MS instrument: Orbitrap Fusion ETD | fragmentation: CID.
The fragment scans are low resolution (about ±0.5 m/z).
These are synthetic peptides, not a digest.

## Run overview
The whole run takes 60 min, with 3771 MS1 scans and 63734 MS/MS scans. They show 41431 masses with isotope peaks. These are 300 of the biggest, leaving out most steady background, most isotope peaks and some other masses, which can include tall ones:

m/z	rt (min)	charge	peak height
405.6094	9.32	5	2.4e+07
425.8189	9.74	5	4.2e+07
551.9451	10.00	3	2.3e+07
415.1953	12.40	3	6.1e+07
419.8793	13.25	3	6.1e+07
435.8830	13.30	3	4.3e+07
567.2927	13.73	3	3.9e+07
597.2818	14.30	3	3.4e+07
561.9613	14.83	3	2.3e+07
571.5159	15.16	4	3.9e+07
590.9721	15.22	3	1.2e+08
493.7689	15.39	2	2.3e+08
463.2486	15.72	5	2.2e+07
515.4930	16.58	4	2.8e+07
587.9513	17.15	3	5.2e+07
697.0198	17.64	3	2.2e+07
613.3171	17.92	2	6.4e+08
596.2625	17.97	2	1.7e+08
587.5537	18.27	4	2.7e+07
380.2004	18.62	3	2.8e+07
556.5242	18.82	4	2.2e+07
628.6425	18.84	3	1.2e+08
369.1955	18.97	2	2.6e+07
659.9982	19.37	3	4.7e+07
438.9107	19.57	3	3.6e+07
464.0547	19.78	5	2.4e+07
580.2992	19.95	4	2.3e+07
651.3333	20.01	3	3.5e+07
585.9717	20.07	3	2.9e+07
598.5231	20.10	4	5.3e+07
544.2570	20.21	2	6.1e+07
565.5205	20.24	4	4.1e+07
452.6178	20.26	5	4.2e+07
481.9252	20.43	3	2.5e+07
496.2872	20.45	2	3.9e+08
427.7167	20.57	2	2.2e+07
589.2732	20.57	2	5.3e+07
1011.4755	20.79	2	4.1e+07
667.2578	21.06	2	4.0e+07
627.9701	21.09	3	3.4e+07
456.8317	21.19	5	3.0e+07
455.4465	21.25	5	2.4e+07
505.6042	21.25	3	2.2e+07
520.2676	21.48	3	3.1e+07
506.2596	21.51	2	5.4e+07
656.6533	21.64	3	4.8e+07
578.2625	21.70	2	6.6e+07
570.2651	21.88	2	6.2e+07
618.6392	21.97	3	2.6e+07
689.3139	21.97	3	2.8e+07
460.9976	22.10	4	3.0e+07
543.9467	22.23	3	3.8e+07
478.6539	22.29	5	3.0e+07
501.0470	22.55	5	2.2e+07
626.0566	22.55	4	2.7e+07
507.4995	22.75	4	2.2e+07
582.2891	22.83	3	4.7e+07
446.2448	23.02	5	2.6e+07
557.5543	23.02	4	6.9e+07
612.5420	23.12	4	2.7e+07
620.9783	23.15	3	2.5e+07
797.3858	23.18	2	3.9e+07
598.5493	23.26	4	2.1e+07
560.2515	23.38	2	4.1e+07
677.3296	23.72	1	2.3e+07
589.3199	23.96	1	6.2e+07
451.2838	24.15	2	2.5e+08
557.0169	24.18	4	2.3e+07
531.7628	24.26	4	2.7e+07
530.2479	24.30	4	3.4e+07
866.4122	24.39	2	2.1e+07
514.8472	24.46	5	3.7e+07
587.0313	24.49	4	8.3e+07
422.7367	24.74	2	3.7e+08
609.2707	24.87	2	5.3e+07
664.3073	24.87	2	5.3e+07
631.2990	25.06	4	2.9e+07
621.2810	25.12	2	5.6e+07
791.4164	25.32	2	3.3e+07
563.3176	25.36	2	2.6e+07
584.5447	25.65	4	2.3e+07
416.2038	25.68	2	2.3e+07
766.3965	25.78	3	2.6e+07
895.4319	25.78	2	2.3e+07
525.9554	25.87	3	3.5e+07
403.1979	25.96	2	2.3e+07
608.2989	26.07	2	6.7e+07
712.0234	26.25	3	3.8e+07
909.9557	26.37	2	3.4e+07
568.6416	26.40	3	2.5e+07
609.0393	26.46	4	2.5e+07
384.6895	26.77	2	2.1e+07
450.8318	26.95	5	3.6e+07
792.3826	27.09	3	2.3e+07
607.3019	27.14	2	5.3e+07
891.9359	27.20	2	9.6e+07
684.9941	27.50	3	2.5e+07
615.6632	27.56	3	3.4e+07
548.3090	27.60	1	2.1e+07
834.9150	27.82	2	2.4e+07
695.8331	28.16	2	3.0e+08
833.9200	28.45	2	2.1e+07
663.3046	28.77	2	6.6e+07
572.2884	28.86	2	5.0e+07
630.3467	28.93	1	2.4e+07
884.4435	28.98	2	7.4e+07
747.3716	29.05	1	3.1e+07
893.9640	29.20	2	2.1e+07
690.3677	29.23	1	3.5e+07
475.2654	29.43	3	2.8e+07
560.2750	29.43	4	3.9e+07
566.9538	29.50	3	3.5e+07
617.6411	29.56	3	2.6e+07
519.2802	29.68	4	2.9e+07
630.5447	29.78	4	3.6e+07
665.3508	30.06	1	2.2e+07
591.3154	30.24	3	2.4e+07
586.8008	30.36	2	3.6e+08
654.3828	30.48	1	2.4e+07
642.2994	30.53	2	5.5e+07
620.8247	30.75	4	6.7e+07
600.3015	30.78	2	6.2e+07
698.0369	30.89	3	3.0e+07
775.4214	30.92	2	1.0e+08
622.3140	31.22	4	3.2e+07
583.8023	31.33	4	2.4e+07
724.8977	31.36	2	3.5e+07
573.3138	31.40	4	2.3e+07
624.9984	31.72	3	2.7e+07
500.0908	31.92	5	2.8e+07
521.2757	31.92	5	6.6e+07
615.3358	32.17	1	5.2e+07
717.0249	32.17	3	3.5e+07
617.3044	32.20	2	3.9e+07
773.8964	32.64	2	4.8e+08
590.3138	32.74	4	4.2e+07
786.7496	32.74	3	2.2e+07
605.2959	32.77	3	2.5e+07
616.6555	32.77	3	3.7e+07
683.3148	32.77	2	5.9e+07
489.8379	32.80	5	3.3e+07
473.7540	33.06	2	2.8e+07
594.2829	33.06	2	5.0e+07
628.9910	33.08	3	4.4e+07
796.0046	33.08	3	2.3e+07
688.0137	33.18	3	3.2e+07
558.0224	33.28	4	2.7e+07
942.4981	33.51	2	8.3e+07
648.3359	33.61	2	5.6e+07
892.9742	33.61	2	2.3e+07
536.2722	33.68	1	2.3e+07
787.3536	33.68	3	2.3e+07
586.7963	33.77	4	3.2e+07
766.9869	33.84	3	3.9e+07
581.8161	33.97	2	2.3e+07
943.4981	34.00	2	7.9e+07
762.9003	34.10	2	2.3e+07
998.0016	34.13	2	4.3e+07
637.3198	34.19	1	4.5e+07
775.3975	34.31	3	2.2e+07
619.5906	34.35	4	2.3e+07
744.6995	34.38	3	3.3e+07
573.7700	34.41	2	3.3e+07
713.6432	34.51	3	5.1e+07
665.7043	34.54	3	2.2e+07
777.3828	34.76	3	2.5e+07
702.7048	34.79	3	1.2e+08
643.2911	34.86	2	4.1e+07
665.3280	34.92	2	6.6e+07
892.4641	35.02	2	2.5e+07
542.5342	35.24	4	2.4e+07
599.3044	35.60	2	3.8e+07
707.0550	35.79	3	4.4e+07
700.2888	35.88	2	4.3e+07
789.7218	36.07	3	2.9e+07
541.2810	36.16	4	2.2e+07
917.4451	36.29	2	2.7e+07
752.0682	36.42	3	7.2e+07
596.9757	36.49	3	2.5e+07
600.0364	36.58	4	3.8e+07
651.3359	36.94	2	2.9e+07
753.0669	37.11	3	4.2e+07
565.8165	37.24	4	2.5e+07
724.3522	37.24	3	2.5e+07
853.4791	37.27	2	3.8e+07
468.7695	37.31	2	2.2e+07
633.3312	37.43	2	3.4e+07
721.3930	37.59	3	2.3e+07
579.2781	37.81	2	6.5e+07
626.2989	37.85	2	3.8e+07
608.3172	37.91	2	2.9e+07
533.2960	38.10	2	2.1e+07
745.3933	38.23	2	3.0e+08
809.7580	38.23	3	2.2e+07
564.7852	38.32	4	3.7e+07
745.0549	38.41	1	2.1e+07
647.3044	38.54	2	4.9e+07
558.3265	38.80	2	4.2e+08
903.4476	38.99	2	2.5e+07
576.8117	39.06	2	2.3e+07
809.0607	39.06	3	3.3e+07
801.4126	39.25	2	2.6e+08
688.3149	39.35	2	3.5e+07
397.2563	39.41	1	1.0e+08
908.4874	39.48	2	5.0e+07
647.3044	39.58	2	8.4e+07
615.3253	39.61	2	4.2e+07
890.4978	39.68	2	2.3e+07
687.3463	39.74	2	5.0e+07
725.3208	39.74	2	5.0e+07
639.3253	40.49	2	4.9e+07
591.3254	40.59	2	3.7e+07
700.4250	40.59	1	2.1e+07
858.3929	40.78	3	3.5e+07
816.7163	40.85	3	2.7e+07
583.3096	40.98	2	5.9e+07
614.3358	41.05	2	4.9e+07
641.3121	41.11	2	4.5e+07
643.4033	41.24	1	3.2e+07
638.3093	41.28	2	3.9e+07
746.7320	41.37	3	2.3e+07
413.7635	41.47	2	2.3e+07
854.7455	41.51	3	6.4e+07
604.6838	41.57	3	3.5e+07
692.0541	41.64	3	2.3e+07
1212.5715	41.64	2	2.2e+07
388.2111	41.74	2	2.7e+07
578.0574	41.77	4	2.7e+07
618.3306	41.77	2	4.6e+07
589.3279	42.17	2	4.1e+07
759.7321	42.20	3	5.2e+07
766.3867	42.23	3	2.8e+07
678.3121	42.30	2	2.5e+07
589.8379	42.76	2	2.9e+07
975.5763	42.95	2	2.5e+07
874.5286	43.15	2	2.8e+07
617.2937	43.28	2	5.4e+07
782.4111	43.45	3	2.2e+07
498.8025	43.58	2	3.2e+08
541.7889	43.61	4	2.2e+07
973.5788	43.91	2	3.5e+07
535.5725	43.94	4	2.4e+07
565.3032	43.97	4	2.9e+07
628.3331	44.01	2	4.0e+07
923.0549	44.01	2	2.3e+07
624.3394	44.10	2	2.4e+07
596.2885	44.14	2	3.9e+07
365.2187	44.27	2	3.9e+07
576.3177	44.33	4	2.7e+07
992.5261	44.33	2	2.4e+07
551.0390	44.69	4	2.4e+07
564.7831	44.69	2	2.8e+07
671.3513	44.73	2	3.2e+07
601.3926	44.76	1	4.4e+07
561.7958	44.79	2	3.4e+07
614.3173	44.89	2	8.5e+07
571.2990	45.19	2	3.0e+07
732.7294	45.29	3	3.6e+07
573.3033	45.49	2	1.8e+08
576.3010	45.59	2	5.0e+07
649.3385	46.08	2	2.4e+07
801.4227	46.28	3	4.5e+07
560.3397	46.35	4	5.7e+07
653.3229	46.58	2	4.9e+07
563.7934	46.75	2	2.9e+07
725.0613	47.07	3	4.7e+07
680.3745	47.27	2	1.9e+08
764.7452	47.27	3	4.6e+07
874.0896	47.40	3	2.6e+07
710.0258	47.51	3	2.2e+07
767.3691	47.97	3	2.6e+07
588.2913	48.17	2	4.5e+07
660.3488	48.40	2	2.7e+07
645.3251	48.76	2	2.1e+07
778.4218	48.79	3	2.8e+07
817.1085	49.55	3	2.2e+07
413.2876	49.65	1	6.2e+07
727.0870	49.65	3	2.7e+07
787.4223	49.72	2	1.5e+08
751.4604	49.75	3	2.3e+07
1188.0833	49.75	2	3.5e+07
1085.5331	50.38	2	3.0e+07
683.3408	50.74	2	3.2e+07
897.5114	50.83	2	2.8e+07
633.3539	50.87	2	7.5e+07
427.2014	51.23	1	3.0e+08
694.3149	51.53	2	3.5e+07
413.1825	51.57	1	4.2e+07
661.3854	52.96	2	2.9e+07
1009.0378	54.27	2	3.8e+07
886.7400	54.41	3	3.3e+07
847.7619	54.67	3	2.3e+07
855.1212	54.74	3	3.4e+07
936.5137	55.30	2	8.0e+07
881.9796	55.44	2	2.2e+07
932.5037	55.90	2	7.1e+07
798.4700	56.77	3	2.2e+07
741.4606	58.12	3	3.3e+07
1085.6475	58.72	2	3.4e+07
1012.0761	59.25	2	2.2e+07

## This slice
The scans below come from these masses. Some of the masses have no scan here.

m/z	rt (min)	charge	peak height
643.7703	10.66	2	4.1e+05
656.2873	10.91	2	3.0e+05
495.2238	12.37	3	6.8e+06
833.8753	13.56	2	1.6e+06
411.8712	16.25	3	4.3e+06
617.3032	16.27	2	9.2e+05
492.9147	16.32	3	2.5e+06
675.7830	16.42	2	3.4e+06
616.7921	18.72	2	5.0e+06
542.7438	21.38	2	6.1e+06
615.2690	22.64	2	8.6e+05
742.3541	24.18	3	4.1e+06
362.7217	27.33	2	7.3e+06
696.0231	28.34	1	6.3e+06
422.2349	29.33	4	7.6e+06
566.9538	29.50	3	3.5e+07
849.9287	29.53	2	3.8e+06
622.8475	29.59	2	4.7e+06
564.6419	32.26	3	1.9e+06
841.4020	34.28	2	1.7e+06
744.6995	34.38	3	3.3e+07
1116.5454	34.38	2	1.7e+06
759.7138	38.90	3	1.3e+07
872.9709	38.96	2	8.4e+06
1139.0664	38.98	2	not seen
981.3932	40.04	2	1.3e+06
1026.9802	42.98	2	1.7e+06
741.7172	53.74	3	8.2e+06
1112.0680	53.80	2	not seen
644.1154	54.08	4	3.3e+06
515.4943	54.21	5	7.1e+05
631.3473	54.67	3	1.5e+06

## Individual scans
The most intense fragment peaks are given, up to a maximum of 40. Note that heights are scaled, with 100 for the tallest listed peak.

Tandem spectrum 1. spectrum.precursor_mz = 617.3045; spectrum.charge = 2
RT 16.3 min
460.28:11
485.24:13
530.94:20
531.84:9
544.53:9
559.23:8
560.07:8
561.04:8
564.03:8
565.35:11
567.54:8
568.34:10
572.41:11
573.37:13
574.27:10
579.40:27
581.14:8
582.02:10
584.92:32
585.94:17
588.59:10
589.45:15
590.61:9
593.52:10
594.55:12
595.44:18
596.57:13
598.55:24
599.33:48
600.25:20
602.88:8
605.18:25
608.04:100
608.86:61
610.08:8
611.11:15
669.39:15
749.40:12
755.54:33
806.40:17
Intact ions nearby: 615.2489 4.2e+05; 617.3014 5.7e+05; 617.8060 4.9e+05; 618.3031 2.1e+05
Top hit: VGEAAHALGNTGH - very high
Peak assignments: 485.24 = y5, 669.39 = y7, 565.35 = b6, 749.40 = b8, 806.40 = y8 or b9, 608.04 = precursor-18(2+)

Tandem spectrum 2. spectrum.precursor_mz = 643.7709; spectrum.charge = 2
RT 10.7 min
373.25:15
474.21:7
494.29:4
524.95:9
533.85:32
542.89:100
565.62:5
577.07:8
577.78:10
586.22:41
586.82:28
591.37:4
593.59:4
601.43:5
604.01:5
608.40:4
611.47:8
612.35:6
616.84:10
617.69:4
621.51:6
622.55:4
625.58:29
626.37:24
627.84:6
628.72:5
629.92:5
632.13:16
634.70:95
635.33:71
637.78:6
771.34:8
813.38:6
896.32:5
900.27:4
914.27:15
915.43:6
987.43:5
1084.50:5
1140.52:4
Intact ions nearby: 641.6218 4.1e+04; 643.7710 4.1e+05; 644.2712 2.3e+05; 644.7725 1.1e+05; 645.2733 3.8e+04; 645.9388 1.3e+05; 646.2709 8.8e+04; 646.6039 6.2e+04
Top hit: DSPSEC[Carbamidomethyl]HTPEK - very high
Peak assignments: 373.25 = y3, 474.21 = y4, 611.47 = y5, 771.34 = y6, 900.27 = y7, 987.43 = y8, 494.29 = y8(2+), 1084.50 = y9, 542.89 = y9(2+), 586.22 = y10(2+), 813.38 = b7, 914.27 = b8, 1140.52 = b10, 533.85 = y9-18(2+), 896.32 = b8-18, 634.70 = precursor-18(2+), 915.43 = b8 iso1

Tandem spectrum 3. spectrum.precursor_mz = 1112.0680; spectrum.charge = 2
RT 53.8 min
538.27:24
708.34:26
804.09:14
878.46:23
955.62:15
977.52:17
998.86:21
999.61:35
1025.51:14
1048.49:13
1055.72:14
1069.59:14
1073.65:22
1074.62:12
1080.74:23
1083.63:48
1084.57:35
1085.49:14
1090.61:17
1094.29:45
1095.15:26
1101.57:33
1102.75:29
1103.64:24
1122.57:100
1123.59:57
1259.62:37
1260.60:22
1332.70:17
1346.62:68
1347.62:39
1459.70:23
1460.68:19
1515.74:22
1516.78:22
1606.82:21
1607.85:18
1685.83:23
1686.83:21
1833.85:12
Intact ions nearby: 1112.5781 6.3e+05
Top hit: LISSTDFLSHPFGIAVFEDK - very high
Peak assignments: 538.27 = y4, 708.34 = y6, 878.46 = y8, 1025.51 = y9, 1122.57 = y10, 1259.62 = y11, 1346.62 = y12, 1459.70 = y13, 1606.82 = y14, 804.09 = y14(2+), 955.62 = y17(2+), 998.86 = y18(2+), 1055.72 = y19(2+), 1101.57 = b10, 1515.74 = b14, 1685.83 = b16, 1102.75 = b10 iso1, 1123.59 = y10 iso1, 1260.60 = y11 iso1, 1347.62 = y12 iso1, 1460.68 = y13 iso1, 1516.78 = b14 iso1, 1607.85 = y14 iso1, 1686.83 = b16 iso1

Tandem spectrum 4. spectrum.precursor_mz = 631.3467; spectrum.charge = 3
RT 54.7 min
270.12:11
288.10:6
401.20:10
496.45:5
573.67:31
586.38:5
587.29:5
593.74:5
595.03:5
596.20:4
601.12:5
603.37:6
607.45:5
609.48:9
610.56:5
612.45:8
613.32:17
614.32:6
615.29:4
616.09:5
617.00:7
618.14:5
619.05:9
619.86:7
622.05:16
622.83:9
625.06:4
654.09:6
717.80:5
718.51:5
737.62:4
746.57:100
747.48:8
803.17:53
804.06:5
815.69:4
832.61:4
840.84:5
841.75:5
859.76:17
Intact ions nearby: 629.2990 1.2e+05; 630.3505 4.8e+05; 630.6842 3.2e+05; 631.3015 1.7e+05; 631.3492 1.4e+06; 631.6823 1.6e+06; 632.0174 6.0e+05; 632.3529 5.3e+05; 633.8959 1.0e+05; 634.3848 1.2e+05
Top hit: SSLIGQALTEILQHPER - very high
Peak assignments: 654.09 = y11(2+), 717.80 = y12(2+), 803.17 = y14(2+), 573.67 = y15(3+), 288.10 = b3, 586.38 = b6, 609.48 = y10-18(2+), 270.12 = b3-18, 401.20 = y3 or b4, 746.57 = y13(2+) or b14(2+), 859.76 = y15(2+) or b16(2+)

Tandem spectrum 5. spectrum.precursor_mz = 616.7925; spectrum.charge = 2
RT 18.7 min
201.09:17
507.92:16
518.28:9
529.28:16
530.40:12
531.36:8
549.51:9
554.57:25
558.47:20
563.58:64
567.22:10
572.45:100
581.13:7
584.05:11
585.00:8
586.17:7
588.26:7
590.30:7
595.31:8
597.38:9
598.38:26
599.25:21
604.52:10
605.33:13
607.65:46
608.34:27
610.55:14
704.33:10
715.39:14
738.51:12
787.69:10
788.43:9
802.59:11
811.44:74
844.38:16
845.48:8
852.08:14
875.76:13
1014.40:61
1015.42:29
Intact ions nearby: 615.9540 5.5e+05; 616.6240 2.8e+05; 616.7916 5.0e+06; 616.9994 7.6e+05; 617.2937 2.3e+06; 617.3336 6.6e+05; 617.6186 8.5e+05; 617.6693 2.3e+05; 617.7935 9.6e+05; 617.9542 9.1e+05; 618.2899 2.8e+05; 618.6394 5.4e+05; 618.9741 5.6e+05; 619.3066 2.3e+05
Top hit: GKGASQGEEGLEA - very high
Peak assignments: 518.28 = y5, 704.33 = y7, 588.26 = y12(2+), 529.28 = b6, 715.39 = b8, 844.38 = b9, 1014.40 = b11, 507.92 = b11(2+), 572.45 = b12(2+), 201.09 = y2-18, 607.65 = precursor-18(2+), 845.48 = b9 iso1, 1015.42 = b11 iso1

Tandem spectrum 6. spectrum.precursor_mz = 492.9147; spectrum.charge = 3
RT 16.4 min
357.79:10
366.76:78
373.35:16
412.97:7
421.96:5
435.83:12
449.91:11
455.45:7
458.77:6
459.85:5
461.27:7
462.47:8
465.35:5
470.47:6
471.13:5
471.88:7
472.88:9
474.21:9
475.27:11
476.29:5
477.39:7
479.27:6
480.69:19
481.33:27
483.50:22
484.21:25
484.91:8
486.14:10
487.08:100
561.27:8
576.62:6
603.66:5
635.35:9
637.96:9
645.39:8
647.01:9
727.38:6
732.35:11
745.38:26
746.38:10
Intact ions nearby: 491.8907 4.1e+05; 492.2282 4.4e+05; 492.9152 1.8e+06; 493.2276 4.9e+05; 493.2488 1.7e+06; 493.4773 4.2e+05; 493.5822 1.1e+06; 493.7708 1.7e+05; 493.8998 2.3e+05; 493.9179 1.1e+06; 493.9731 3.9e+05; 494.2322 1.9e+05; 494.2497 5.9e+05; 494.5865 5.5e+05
Top hit: ALAHPAPSPGSC[Carbamidomethyl]SPK - high
Peak assignments: 635.35 = y6, 732.35 = y7, 366.76 = y7(2+), 458.77 = y9(2+), 647.01 = y13(2+), 745.38 = b8, 373.35 = b8(2+), 421.96 = b9(2+), 474.21 = y4-17, 484.91 = b11-18(2+), 487.08 = precursor-18(3+), 746.38 = b8 iso1

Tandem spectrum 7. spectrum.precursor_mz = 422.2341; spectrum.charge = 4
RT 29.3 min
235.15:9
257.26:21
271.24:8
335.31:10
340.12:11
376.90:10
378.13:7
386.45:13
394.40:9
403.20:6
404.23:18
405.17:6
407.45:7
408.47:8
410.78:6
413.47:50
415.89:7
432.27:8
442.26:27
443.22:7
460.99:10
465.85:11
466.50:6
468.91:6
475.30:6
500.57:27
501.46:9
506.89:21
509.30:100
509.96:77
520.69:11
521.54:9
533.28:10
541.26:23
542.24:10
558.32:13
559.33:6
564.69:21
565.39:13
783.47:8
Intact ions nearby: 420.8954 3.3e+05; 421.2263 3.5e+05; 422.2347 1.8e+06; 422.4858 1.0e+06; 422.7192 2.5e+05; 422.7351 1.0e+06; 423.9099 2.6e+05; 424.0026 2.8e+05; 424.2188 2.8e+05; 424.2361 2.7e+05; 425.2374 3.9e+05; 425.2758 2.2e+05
Top hit: PALC[Carbamidomethyl]VQPHHITVSVK - very high
Peak assignments: 432.27 = y4, 533.28 = y5, 783.47 = y7, 460.99 = y8(2+), 509.30 = y9(2+), 340.12 = y9(3+), 415.89 = y11(3+), 506.89 = y13(3+), 442.26 = b4, 541.26 = b5, 520.69 = b9(2+), 542.24 = b5 iso1

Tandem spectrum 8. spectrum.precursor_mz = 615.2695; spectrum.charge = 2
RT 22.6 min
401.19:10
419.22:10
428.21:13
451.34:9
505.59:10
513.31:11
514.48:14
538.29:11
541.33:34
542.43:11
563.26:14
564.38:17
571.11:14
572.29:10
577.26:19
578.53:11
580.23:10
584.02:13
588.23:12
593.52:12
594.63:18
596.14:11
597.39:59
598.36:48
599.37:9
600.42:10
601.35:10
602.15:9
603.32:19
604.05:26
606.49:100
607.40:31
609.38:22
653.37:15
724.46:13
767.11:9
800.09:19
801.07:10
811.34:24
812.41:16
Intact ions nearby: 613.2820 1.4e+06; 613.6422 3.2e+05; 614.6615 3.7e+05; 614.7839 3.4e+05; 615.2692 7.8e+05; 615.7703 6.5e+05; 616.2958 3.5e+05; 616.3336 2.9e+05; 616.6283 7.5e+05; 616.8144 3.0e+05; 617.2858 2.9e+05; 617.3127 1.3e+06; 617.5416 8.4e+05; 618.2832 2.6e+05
Top hit: SDSESADSLYR - very high
Peak assignments: 451.34 = y3, 538.29 = y4, 653.37 = y5, 724.46 = y6, 811.34 = y7, 514.48 = y9(2+), 419.22 = b4, 577.26 = b6, 401.19 = b4-18, 606.49 = precursor-18(2+), 812.41 = y7 iso1

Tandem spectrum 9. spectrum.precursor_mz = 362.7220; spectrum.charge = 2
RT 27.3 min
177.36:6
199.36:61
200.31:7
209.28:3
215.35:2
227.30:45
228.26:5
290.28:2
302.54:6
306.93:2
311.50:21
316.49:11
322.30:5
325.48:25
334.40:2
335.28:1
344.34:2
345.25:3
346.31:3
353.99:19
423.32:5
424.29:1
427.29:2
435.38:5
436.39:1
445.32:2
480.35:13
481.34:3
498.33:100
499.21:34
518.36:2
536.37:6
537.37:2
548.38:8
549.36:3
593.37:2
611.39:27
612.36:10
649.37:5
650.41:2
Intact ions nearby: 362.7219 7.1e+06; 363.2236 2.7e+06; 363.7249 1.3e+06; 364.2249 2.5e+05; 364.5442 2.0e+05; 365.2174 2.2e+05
Top hit: ILAHLTG - very high
Peak assignments: 290.28 = y3, 498.33 = y5, 611.39 = y6, 227.30 = b2, 435.38 = b4, 548.38 = b5, 649.37 = b6, 325.48 = b6(2+), 480.35 = y5-18, 593.37 = y6-18, 209.28 = b2-18, 316.49 = b6-18(2+), 199.36 = a2, 353.99 = precursor-18(2+), 436.39 = b4 iso1, 481.34 = y5-18 iso1, 499.21 = y5 iso1, 549.36 = b5 iso1, 612.36 = y6 iso1, 650.41 = b6 iso1

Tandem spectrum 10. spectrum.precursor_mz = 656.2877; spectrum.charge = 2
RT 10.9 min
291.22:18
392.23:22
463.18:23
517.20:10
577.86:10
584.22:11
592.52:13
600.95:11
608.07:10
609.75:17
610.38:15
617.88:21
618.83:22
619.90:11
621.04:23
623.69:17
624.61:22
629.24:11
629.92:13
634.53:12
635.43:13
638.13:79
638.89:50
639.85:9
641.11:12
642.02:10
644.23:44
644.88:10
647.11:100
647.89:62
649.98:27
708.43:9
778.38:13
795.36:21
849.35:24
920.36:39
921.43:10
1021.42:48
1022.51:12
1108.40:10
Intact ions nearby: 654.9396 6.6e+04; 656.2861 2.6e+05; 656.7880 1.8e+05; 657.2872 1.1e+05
Top hit: EASTQSSSAATSQG - very high
Peak assignments: 291.22 = y3, 392.23 = y4, 463.18 = y5, 708.43 = y8, 795.36 = y9, 517.20 = b5, 778.38 = b8, 849.35 = b9, 920.36 = b10, 1021.42 = b11, 1108.40 = b12, 647.11 = precursor-18(2+), 921.43 = b10 iso1, 1022.51 = b11 iso1

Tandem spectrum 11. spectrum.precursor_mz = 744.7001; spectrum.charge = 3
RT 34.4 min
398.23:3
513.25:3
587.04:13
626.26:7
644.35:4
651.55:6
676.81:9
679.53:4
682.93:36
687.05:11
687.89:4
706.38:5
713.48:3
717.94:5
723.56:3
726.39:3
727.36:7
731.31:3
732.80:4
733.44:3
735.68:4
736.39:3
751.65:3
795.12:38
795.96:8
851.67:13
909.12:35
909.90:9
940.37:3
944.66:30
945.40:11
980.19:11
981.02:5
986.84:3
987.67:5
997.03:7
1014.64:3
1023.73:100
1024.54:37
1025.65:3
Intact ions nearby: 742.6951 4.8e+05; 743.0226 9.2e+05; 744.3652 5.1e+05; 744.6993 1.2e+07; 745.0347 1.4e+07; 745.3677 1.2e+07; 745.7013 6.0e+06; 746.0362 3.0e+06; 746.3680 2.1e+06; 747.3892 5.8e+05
Top hit: SVSAADLSEAEPTLTHM[Oxidation]SITR - very high
Peak assignments: 587.04 = y10(2+), 651.55 = y11(2+), 687.05 = y12(2+), 751.65 = y13(2+), 795.12 = y14(2+), 851.67 = y15(2+), 909.12 = y16(2+), 944.66 = y17(2+), 980.19 = y18(2+), 1023.73 = y19(2+), 682.93 = y19(3+), 644.35 = b7, 731.31 = b8, 398.23 = b5-18, 513.25 = b6-18, 626.26 = b7-18

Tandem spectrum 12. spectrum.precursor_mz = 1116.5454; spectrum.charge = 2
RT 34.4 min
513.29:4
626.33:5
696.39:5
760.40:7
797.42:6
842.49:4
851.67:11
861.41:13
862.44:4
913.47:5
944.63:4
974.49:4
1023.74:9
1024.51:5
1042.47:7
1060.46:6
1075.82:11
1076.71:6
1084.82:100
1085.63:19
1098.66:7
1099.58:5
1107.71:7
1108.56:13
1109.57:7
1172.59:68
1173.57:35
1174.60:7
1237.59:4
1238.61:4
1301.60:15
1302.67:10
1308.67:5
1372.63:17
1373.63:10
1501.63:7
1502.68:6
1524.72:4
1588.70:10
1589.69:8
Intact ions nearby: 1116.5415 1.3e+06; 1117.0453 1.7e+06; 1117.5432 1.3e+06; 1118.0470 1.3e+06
The same neutral mass as scan 11, in a different charge state and at about the same time. The peaks in common include scan 11's y15(2+), y17(2+) and y19(2+).
Top hit: SVSAADLSEAEPTLTHM[Oxidation]SITR - very high
Peak assignments: 760.40 = y6, 861.41 = y7, 974.49 = y8, 1172.59 = y10, 1301.60 = y11, 1372.63 = y12, 1501.63 = y13, 1588.70 = y14, 851.67 = y15(2+), 944.63 = y17(2+), 1023.74 = y19(2+), 1060.46 = b11, 513.29 = b6-18, 626.33 = b7-18, 913.47 = b10-18, 1042.47 = b11-18, 1107.71 = precursor-18(2+), 862.44 = y7 iso1, 1173.57 = y10 iso1, 1302.67 = y11 iso1, 1373.63 = y12 iso1, 1502.68 = y13 iso1, 1589.69 = y14 iso1

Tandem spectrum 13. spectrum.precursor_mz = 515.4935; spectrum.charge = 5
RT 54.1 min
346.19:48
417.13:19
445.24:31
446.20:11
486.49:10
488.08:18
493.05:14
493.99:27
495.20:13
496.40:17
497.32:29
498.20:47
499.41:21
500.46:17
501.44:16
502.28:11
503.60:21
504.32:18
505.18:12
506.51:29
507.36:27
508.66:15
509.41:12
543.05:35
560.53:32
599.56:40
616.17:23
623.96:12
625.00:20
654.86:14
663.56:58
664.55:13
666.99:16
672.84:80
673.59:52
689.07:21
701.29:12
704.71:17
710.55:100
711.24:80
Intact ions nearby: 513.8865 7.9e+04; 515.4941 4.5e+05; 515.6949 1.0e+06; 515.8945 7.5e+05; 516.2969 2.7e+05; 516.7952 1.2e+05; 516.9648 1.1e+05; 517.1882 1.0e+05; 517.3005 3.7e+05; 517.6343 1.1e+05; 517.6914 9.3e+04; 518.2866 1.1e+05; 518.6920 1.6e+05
Top hit: LNHIFRPQIEQIIHEFLVAQK - very high
Peak assignments: 346.19 = y3, 445.24 = y4, 543.05 = y9(2+), 599.56 = y10(2+), 663.56 = y11(2+), 560.53 = b9(2+), 625.00 = b10(2+), 689.07 = b11(2+), 672.84 = b16(3+), 710.55 = b17(3+), 446.20 = y4 iso1

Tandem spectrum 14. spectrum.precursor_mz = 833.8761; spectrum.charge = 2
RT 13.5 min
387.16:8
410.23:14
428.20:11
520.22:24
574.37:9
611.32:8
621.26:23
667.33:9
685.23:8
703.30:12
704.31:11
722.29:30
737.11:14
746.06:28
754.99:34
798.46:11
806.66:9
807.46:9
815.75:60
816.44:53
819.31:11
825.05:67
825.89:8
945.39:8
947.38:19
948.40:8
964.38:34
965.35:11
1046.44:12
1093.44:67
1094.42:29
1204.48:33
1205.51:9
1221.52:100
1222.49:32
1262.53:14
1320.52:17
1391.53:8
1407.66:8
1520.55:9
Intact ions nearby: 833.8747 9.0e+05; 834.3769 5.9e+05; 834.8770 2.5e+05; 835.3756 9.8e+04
Top hit: ASTSVQEQNTTDEEK - very high
Peak assignments: 520.22 = y4, 621.26 = y5, 722.29 = y6, 964.38 = y8, 1093.44 = y9, 1221.52 = y10, 611.32 = y10(2+), 1320.52 = y11, 1407.66 = y12, 754.99 = y13(2+), 798.46 = y14(2+), 574.37 = b6, 703.30 = b7, 945.39 = b9, 1046.44 = b10, 1262.53 = b12, 1391.53 = b13, 1520.55 = b14, 387.16 = y3-18, 819.31 = y7-17, 947.38 = y8-17, 1204.48 = y10-17, 746.06 = y13-18(2+), 428.20 = b5-18, 685.23 = b7-18, 825.05 = precursor-18(2+), 948.40 = y8-17 iso1, 965.35 = y8 iso1, 1094.42 = y9 iso1, 1205.51 = y10-17 iso1, 1222.49 = y10 iso1

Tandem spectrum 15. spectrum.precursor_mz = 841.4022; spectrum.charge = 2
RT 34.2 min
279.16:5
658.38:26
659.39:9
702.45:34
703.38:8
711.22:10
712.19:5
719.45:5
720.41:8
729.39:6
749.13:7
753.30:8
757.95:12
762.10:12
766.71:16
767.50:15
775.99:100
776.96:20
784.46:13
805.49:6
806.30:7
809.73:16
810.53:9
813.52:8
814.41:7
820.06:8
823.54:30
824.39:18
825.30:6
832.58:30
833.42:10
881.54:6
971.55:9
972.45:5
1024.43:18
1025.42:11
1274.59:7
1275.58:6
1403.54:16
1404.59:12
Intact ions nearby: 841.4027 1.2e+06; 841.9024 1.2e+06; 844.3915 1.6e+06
Top hit: LESTARPSESSEEFL - very high
Peak assignments: 279.16 = y2, 711.22 = y6, 1024.43 = y9, 720.41 = y13(2+), 658.38 = b6, 971.55 = b9, 1274.59 = b12, 1403.54 = b13, 702.45 = b13(2+), 775.99 = b14(2+) or y14-18(2+), 832.58 = precursor-18(2+), 659.39 = b6 iso1, 712.19 = y6 iso1, 972.45 = b9 iso1, 1025.42 = y9 iso1, 1275.58 = b12 iso1, 1404.59 = b13 iso1

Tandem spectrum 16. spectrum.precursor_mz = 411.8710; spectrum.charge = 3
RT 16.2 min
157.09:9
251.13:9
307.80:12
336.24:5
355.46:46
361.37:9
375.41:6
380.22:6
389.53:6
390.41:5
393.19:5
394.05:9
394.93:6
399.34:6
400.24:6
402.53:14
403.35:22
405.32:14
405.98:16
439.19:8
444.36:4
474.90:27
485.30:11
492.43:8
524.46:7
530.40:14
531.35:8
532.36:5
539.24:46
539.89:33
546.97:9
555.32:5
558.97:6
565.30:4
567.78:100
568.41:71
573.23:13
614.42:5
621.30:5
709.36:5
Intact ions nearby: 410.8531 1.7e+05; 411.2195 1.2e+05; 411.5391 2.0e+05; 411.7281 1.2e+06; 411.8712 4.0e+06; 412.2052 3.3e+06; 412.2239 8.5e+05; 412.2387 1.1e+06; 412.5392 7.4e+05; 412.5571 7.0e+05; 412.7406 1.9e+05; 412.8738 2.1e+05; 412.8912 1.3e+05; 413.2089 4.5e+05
Top hit: VGEAAHALGNTGH - very high
Peak assignments: 485.30 = y5, 439.19 = y9(2+), 474.90 = y10(2+), 539.24 = y11(2+), 567.78 = y12(2+), 157.09 = b2, 565.30 = b6, 375.41 = b8(2+), 530.40 = y11-18(2+), 400.24 = a5, 405.98 = precursor-18(3+)

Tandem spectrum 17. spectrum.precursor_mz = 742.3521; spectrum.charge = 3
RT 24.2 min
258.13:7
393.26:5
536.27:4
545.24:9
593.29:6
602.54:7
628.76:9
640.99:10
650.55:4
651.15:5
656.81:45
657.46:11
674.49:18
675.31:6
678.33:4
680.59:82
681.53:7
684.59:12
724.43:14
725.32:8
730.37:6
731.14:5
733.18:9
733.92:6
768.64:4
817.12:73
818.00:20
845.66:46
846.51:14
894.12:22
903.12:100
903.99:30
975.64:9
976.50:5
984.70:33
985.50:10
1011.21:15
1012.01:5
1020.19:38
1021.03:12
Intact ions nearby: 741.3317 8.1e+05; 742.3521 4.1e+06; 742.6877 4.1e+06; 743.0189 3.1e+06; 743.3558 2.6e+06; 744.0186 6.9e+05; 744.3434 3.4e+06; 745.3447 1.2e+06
Top hit: SVAYN[Deamidated]GPPASPSHETGAFAHAR - high
Peak assignments: 640.99 = y12(2+), 817.12 = y16(2+), 545.24 = y16(3+), 845.66 = y17(2+), 903.12 = y18(2+), 602.54 = y18(3+), 984.70 = y19(2+), 656.81 = y19(3+), 1020.19 = y20(2+), 680.59 = y20(3+), 258.13 = b3, 536.27 = b5, 593.29 = b6, 894.12 = y18-18(2+), 975.64 = y19-18(2+), 1011.21 = y20-18(2+), 393.26 = a4, 684.59 = y13(2+) or b21(3+)

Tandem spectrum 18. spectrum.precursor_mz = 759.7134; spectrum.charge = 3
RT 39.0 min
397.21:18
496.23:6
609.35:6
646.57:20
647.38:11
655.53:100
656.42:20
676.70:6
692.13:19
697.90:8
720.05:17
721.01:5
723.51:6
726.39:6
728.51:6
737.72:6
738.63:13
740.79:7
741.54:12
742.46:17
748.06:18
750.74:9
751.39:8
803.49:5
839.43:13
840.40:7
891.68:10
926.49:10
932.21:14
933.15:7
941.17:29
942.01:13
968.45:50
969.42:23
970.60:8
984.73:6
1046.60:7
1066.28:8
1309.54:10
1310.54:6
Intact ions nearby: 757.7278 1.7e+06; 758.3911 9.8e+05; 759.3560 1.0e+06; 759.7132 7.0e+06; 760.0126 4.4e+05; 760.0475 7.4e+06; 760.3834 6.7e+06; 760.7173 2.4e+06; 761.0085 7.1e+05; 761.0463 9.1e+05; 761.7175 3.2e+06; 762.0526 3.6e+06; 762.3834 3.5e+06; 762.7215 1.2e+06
Top hit: SVPHYAAIEPDGNGLM[Oxidation]IVSYK - very high
Peak assignments: 397.21 = y3, 496.23 = y4, 609.35 = y5, 926.49 = y8, 1309.54 = y12, 655.53 = y12(2+), 720.05 = y13(2+), 697.90 = y19(3+), 726.39 = b7, 839.43 = b8, 968.45 = b9, 891.68 = b17(2+), 941.17 = b18(2+), 984.73 = b19(2+), 1066.28 = b20(2+), 932.21 = b18-18(2+), 840.40 = b8 iso1, 969.42 = b9 iso1, 1310.54 = y12 iso1

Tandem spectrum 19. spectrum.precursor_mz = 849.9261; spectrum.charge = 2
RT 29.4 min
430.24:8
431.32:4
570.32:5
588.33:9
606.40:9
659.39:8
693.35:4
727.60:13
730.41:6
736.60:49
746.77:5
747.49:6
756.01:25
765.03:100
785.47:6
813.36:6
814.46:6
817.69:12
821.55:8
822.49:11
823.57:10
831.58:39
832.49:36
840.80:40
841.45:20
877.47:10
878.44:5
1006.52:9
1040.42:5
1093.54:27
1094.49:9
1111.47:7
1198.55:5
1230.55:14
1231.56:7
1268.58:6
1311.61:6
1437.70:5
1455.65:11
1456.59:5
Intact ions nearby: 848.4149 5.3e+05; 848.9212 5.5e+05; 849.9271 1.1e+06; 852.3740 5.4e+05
Top hit: GIGPGSHSEFAASIGSPK - very high
Peak assignments: 659.39 = y7, 730.41 = y8, 877.47 = y9, 1006.52 = y10, 1093.54 = y11, 1230.55 = y12, 736.60 = y15(2+), 765.03 = y16(2+), 821.55 = y17(2+), 606.40 = b7, 693.35 = b8, 822.49 = b9, 1040.42 = b11, 1111.47 = b12, 1198.55 = b13, 1311.61 = b14, 1455.65 = b16, 570.32 = y6-18, 430.24 = y9-18(2+), 727.60 = y15-18(2+), 756.01 = y16-18(2+), 1437.70 = b16-18, 588.33 = y6 or b7-18, 840.80 = precursor-18(2+), 878.44 = y9 iso1, 1094.49 = y11 iso1, 1231.56 = y12 iso1, 1456.59 = b16 iso1

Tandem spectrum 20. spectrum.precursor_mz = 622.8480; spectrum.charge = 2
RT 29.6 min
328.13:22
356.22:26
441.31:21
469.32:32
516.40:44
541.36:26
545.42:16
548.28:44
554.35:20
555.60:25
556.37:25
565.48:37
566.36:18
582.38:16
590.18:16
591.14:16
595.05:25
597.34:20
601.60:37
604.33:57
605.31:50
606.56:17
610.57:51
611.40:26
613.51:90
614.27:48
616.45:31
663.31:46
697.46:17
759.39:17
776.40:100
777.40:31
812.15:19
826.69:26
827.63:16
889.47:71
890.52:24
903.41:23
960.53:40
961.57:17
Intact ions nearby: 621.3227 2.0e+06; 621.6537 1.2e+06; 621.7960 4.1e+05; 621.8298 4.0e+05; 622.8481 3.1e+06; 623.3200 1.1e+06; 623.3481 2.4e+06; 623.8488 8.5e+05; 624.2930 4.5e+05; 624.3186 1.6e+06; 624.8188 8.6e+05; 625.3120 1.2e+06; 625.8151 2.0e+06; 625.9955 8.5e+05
Top hit: VNAAILDESGKK - very high
Peak assignments: 548.28 = y5, 663.31 = y6, 776.40 = y7, 889.47 = y8, 960.53 = y9, 516.40 = y10(2+), 356.22 = b4, 469.32 = b5, 582.38 = b6, 697.46 = b7, 759.39 = y7-17, 328.13 = a4, 441.31 = a5, 554.35 = a6, 613.51 = precursor-18(2+), 777.40 = y7 iso1, 890.52 = y8 iso1, 961.57 = y9 iso1

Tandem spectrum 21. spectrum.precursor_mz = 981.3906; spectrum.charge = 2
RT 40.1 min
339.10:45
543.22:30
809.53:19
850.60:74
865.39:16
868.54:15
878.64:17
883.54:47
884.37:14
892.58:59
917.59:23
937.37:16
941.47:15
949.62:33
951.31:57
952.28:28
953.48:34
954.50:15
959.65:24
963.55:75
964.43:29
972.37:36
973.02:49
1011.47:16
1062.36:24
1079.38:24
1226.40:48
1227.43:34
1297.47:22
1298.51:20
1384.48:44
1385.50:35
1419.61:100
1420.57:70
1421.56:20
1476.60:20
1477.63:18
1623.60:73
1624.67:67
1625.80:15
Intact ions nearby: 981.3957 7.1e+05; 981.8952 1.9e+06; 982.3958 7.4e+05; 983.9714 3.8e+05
Top hit: LDDYASAFQGHDVGFC[Carbamidomethyl]C[Carbamidomethyl] - very high
Peak assignments: 339.10 = y2, 543.22 = y4, 951.31 = y8, 1079.38 = y9, 1226.40 = y10, 1297.47 = y11, 1384.48 = y12, 1011.47 = b9, 1419.61 = b13, 1476.60 = b14, 1623.60 = b15, 892.58 = b16(2+), 1062.36 = y9-17, 865.39 = b8-18, 972.37 = precursor-18(2+), 952.28 = y8 iso1, 1227.43 = y10 iso1, 1298.51 = y11 iso1, 1385.50 = y12 iso1, 1420.57 = b13 iso1, 1477.63 = b14 iso1, 1624.67 = b15 iso1

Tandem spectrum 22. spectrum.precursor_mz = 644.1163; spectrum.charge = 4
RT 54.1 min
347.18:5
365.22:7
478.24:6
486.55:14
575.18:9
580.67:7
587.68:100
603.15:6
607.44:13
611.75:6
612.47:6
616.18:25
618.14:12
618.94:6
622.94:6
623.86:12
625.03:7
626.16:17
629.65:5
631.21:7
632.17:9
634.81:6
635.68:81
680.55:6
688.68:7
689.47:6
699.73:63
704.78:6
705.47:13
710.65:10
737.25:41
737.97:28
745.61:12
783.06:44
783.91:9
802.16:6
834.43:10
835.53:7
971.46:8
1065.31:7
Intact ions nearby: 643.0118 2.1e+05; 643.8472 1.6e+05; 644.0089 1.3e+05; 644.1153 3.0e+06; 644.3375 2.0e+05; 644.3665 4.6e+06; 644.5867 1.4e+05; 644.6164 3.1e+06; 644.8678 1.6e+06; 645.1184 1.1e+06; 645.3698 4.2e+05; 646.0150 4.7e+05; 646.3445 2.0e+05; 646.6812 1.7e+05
Top hit: LNHIFRPQIEQIIHEFLVAQK - very high
Peak assignments: 705.47 = y6, 834.43 = y7, 971.46 = y8, 486.55 = y8(2+), 699.73 = y17(3+), 737.25 = y18(3+), 783.06 = y19(3+), 365.22 = b3, 478.24 = b4, 745.61 = b12(2+), 802.16 = b13(2+), 623.86 = b15(3+), 1065.31 = b17(2+), 710.65 = b17(3+), 347.18 = b3-18, 607.44 = b5-18, 616.18 = b10-18(2+) or b10-17(2+), 835.53 = y7 iso1

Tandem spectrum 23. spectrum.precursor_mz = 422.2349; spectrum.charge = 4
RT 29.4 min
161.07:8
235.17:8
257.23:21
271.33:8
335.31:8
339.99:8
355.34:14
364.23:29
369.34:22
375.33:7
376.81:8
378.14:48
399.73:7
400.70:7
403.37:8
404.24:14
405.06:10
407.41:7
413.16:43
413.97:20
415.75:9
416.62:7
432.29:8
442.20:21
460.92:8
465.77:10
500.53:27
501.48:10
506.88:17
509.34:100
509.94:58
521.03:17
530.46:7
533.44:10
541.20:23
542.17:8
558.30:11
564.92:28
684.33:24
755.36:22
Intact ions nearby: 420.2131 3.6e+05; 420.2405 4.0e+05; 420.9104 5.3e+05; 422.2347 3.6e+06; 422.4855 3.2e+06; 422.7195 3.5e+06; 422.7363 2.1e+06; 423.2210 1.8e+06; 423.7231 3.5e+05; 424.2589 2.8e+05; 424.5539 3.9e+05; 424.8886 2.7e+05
Same precursor as scan 7 and at about the same time. Shared peaks include scan 7's b9(2+), y4, y5, y8(2+), y9(2+), y9(3+), y11(3+) and y13(3+).
Top hit: PALC[Carbamidomethyl]VQPHHITVSVK - very high
Peak assignments: 432.29 = y4, 533.44 = y5, 460.92 = y8(2+), 509.34 = y9(2+), 339.99 = y9(3+), 415.75 = y11(3+), 506.88 = y13(3+), 530.46 = y14(3+), 442.20 = b4, 541.20 = b5, 521.03 = b9(2+), 542.17 = b5 iso1

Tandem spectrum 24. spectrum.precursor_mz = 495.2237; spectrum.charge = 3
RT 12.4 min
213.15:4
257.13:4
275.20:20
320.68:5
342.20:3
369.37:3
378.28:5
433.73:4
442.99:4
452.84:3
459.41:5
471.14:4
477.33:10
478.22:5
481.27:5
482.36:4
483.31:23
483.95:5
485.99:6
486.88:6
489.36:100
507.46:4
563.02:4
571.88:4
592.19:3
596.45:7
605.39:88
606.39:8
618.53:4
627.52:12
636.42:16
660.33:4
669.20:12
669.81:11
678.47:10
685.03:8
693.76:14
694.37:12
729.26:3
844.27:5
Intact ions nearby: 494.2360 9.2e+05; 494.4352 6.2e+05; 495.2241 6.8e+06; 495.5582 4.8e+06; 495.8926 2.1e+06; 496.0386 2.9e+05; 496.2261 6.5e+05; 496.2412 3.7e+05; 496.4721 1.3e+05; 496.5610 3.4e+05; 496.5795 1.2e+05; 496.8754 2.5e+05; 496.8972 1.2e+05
Top hit: PDEEEEDHIDKK - very high
Peak assignments: 275.20 = y2, 378.28 = y6(2+), 507.46 = y8(2+), 571.88 = y9(2+), 636.42 = y10(2+), 693.76 = y11(2+), 213.15 = b2, 342.20 = b3, 471.14 = b4, 729.26 = b6, 844.27 = b7, 605.39 = b10(2+), 669.20 = b11(2+), 627.52 = y10-18(2+), 489.36 = precursor-18(3+)

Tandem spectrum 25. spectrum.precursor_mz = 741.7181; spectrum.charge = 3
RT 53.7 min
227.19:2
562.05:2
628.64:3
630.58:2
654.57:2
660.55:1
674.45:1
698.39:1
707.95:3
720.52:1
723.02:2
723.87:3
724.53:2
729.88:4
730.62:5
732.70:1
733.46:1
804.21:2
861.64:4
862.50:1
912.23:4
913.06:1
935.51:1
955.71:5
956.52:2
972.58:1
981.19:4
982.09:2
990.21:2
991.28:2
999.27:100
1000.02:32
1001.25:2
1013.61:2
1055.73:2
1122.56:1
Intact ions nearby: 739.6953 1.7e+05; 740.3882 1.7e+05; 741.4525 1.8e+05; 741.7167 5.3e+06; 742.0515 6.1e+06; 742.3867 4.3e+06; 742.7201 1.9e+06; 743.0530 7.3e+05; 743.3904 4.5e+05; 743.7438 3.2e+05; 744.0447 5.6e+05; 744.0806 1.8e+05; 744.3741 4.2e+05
Same neutral mass as scan 3, at another charge and at about the same time. Shared peaks include scan 3's y10, y14(2+), y17(2+) and y18(2+).
Top hit: LISSTDFLSHPFGIAVFEDK - very high
Peak assignments: 1122.56 = y10, 730.62 = y13(2+), 804.21 = y14(2+), 861.64 = y15(2+), 912.23 = y16(2+), 955.71 = y17(2+), 999.27 = y18(2+), 990.21 = y18-18(2+)

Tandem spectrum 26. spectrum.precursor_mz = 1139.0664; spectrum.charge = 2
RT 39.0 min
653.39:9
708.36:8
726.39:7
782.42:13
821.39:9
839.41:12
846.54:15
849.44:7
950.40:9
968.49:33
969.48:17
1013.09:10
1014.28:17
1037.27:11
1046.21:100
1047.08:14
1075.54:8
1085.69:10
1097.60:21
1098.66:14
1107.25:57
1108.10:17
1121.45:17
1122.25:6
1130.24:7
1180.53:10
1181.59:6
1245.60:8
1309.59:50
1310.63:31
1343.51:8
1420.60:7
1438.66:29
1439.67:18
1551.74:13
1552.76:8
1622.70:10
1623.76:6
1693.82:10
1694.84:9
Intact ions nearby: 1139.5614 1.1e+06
Same neutral mass as scan 18, at another charge and at about the same time. The peaks in common include that scan's b7, b8, b9 and y12.
Top hit: SVPHYAAIEPDGNGLM[Oxidation]IVSYK - high
Peak assignments: 1097.60 = y10, 1309.59 = y12, 1438.66 = y13, 1551.74 = y14, 1622.70 = y15, 1693.82 = y16, 1046.21 = y19(2+), 726.39 = b7, 839.41 = b8, 968.49 = b9, 1180.53 = b11, 1420.60 = y13-18, 708.36 = b7-18, 821.39 = b8-18, 950.40 = b9-18, 1130.24 = precursor-18(2+), 969.48 = b9 iso1, 1098.66 = y10 iso1, 1181.59 = b11 iso1, 1310.63 = y12 iso1, 1439.67 = y13 iso1, 1552.76 = y14 iso1, 1623.76 = y15 iso1, 1694.84 = y16 iso1

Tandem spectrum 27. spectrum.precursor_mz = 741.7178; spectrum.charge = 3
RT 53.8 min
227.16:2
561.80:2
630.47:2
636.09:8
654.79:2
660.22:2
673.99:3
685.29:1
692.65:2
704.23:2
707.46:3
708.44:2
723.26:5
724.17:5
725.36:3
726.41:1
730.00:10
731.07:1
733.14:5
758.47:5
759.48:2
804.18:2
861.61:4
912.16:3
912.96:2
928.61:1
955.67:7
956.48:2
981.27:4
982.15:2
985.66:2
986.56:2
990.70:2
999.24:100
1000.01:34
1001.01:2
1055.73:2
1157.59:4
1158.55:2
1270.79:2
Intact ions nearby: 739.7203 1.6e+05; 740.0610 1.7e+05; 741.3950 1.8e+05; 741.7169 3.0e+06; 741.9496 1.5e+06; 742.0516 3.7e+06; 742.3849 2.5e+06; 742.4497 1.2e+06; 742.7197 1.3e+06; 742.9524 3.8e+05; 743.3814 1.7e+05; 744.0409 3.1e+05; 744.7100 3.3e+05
The same precursor as scan 25 and at about the same time. Shared peaks include scan 25's y14(2+), y16(2+), y17(2+) and y18(2+).
Top hit: LISSTDFLSHPFGIAVFEDK - very high
Peak assignments: 730.00 = y13(2+), 804.18 = y14(2+), 912.16 = y16(2+), 955.67 = y17(2+), 999.24 = y18(2+), 227.16 = b2, 758.47 = b14(2+)

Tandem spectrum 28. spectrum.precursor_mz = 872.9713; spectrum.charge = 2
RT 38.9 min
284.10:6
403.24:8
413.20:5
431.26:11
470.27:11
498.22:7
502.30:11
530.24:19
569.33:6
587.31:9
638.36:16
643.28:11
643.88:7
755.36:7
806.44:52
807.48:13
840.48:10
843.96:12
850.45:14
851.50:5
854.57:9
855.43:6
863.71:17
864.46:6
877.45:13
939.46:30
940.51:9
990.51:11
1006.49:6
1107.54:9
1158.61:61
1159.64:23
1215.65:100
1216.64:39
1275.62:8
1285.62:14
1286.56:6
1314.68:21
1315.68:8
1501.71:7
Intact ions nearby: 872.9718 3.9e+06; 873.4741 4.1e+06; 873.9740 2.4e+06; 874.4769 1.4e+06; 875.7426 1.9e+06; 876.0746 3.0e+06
Top hit: PDAFVGPALAPAPAPEPK - very high
Peak assignments: 470.27 = y4, 638.36 = y6, 806.44 = y8, 877.45 = y9, 990.51 = y10, 1158.61 = y12, 1215.65 = y13, 1314.68 = y14, 284.10 = b3, 431.26 = b4, 530.24 = b5, 587.31 = b6, 755.36 = b8, 939.46 = b10, 1107.54 = b12, 1275.62 = b14, 1501.71 = b16, 413.20 = b4-18, 569.33 = b6-18, 850.45 = b9-18, 403.24 = a4, 502.30 = a5, 840.48 = a9, 863.71 = precursor-18(2+), 807.48 = y8 iso1, 851.50 = b9-18 iso1, 940.51 = b10 iso1, 1159.64 = y12 iso1, 1216.64 = y13 iso1, 1315.68 = y14 iso1

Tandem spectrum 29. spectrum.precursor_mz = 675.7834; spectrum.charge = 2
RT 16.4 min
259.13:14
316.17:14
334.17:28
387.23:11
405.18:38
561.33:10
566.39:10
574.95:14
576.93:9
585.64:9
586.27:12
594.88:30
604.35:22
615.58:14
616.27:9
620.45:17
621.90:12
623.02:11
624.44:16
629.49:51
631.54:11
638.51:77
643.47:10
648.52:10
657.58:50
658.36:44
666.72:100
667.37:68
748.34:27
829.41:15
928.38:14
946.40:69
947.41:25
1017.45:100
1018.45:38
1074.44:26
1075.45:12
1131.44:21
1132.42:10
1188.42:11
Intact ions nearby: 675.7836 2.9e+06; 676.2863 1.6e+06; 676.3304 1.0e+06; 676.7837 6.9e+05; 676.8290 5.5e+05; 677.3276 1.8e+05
Top hit: DSSTMSHTVAGGGSG - very high
Peak assignments: 334.17 = y5, 405.18 = y6, 829.41 = y10, 574.95 = y13(2+), 946.40 = b9, 1017.45 = b10, 1074.44 = b11, 1131.44 = b12, 1188.42 = b13, 594.88 = b13(2+), 638.51 = b14(2+), 259.13 = y4-18, 316.17 = y5-18, 387.23 = y6-18, 928.38 = b9-18, 666.72 = precursor-18(2+), 947.41 = b9 iso1, 1018.45 = b10 iso1, 1075.45 = b11 iso1, 1132.42 = b12 iso1

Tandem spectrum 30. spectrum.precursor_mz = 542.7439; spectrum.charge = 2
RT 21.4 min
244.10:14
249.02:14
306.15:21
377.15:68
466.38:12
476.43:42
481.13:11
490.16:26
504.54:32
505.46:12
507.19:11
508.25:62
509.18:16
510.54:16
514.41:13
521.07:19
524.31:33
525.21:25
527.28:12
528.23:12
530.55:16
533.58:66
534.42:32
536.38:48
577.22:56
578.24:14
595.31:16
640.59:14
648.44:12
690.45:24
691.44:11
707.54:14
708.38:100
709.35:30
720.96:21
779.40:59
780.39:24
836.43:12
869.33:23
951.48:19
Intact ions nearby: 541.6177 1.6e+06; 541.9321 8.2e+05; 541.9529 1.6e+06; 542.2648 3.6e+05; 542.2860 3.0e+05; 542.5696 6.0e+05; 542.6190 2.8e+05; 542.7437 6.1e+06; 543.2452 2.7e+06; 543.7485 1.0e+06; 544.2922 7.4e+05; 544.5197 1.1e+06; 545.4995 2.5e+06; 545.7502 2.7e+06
Top hit: SKEYSIAGDD - very high
Peak assignments: 249.02 = y2, 306.15 = y3, 377.15 = y4, 577.22 = y6, 869.33 = y8, 508.25 = b4, 595.31 = b5, 708.38 = b6, 779.40 = b7, 836.43 = b8, 951.48 = b9, 476.43 = b9(2+), 690.45 = b6-18, 490.16 = y5 or b4-18, 533.58 = precursor-18(2+), 509.18 = b4 iso1, 691.44 = b6-18 iso1, 709.35 = b6 iso1, 780.39 = b7 iso1

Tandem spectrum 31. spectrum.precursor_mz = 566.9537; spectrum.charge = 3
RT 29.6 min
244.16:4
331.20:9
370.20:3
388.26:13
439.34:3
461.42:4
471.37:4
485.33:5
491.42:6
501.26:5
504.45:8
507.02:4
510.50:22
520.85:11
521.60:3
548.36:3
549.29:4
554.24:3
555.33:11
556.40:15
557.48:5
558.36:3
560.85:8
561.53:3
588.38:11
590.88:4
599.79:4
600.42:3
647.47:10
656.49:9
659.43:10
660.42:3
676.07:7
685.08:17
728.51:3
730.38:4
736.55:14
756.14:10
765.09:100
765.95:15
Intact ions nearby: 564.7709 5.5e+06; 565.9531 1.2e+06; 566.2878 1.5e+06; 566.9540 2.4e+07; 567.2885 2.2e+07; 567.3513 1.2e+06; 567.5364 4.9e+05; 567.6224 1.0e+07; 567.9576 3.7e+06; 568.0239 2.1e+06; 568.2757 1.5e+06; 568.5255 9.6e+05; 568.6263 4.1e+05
The same neutral mass as scan 19, in a different charge state and at about the same time. Shared peaks include that scan's y7, y8, y15(2+) and y16(2+).
Top hit: GIGPGSHSEFAASIGSPK - very high
Peak assignments: 244.16 = y2, 331.20 = y3, 388.26 = y4, 501.26 = y5, 588.38 = y6, 659.43 = y7, 730.38 = y8, 439.34 = y9(2+), 736.55 = y15(2+), 765.09 = y16(2+), 510.50 = y16(3+), 520.85 = b11(2+), 556.40 = b12(2+), 599.79 = b13(2+), 656.49 = b14(2+), 685.08 = b15(2+), 728.51 = b16(2+), 370.20 = y4-18, 647.47 = b14-18(2+), 660.42 = y7 iso1

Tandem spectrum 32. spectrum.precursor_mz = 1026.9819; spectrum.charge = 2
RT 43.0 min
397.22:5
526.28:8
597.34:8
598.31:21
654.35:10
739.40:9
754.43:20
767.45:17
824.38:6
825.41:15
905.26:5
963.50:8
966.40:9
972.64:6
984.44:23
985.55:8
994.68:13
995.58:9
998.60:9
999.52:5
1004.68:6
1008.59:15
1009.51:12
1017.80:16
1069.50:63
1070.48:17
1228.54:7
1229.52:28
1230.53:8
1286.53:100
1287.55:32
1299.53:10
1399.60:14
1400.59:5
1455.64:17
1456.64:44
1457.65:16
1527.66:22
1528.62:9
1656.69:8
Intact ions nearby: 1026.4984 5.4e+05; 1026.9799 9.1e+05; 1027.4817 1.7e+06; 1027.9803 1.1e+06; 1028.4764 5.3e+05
Top hit: PEVAEAGIGC[Carbamidomethyl]PFAGVGC[Carbamidomethyl]SFK - very high
Peak assignments: 598.31 = y5, 754.43 = y7, 825.41 = y8, 1069.50 = y10, 1229.52 = y11, 1286.53 = y12, 1399.60 = y13, 1456.64 = y14, 1527.66 = y15, 1656.69 = y16, 397.22 = b4, 526.28 = b5, 597.34 = b6, 654.35 = b7, 767.45 = b8, 824.38 = b9, 984.44 = b10, 1228.54 = b12, 1299.53 = b13, 1455.64 = b15, 966.40 = b10-18, 739.40 = a8, 1017.80 = precursor-18(2+), 985.55 = b10 iso1, 1070.48 = y10 iso1, 1230.53 = y11 iso1, 1287.55 = y12 iso1, 1400.59 = y13 iso1, 1457.65 = y14 iso1, 1528.62 = y15 iso1

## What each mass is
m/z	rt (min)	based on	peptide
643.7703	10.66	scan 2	DSPSEC[Carbamidomethyl]HTPEK
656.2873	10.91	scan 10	EASTQSSSAATSQG
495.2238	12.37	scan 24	PDEEEEDHIDKK
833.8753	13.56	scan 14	ASTSVQEQNTTDEEK
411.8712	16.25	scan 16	VGEAAHALGNTGH
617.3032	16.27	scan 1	VGEAAHALGNTGH
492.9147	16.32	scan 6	ALAHPAPSPGSC[Carbamidomethyl]SPK
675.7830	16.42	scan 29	DSSTMSHTVAGGGSG
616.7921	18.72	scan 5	GKGASQGEEGLEA
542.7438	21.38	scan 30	SKEYSIAGDD
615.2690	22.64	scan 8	SDSESADSLYR
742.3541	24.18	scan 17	SVAYN[Deamidated]GPPASPSHETGAFAHAR
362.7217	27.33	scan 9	ILAHLTG
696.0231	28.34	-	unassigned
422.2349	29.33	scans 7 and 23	PALC[Carbamidomethyl]VQPHHITVSVK
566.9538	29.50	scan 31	GIGPGSHSEFAASIGSPK
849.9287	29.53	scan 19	GIGPGSHSEFAASIGSPK
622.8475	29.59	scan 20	VNAAILDESGKK
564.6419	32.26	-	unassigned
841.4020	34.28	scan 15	LESTARPSESSEEFL
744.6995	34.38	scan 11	SVSAADLSEAEPTLTHM[Oxidation]SITR
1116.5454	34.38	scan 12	SVSAADLSEAEPTLTHM[Oxidation]SITR
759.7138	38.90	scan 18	SVPHYAAIEPDGNGLM[Oxidation]IVSYK
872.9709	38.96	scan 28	PDAFVGPALAPAPAPEPK
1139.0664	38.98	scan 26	SVPHYAAIEPDGNGLM[Oxidation]IVSYK
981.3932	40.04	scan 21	LDDYASAFQGHDVGFC[Carbamidomethyl]C[Carbamidomethyl]
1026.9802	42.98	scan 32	PEVAEAGIGC[Carbamidomethyl]PFAGVGC[Carbamidomethyl]SFK
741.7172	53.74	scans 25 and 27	LISSTDFLSHPFGIAVFEDK
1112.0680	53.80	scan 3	LISSTDFLSHPFGIAVFEDK
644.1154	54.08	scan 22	LNHIFRPQIEQIIHEFLVAQK
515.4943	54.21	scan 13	LNHIFRPQIEQIIHEFLVAQK
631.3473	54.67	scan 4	SSLIGQALTEILQHPER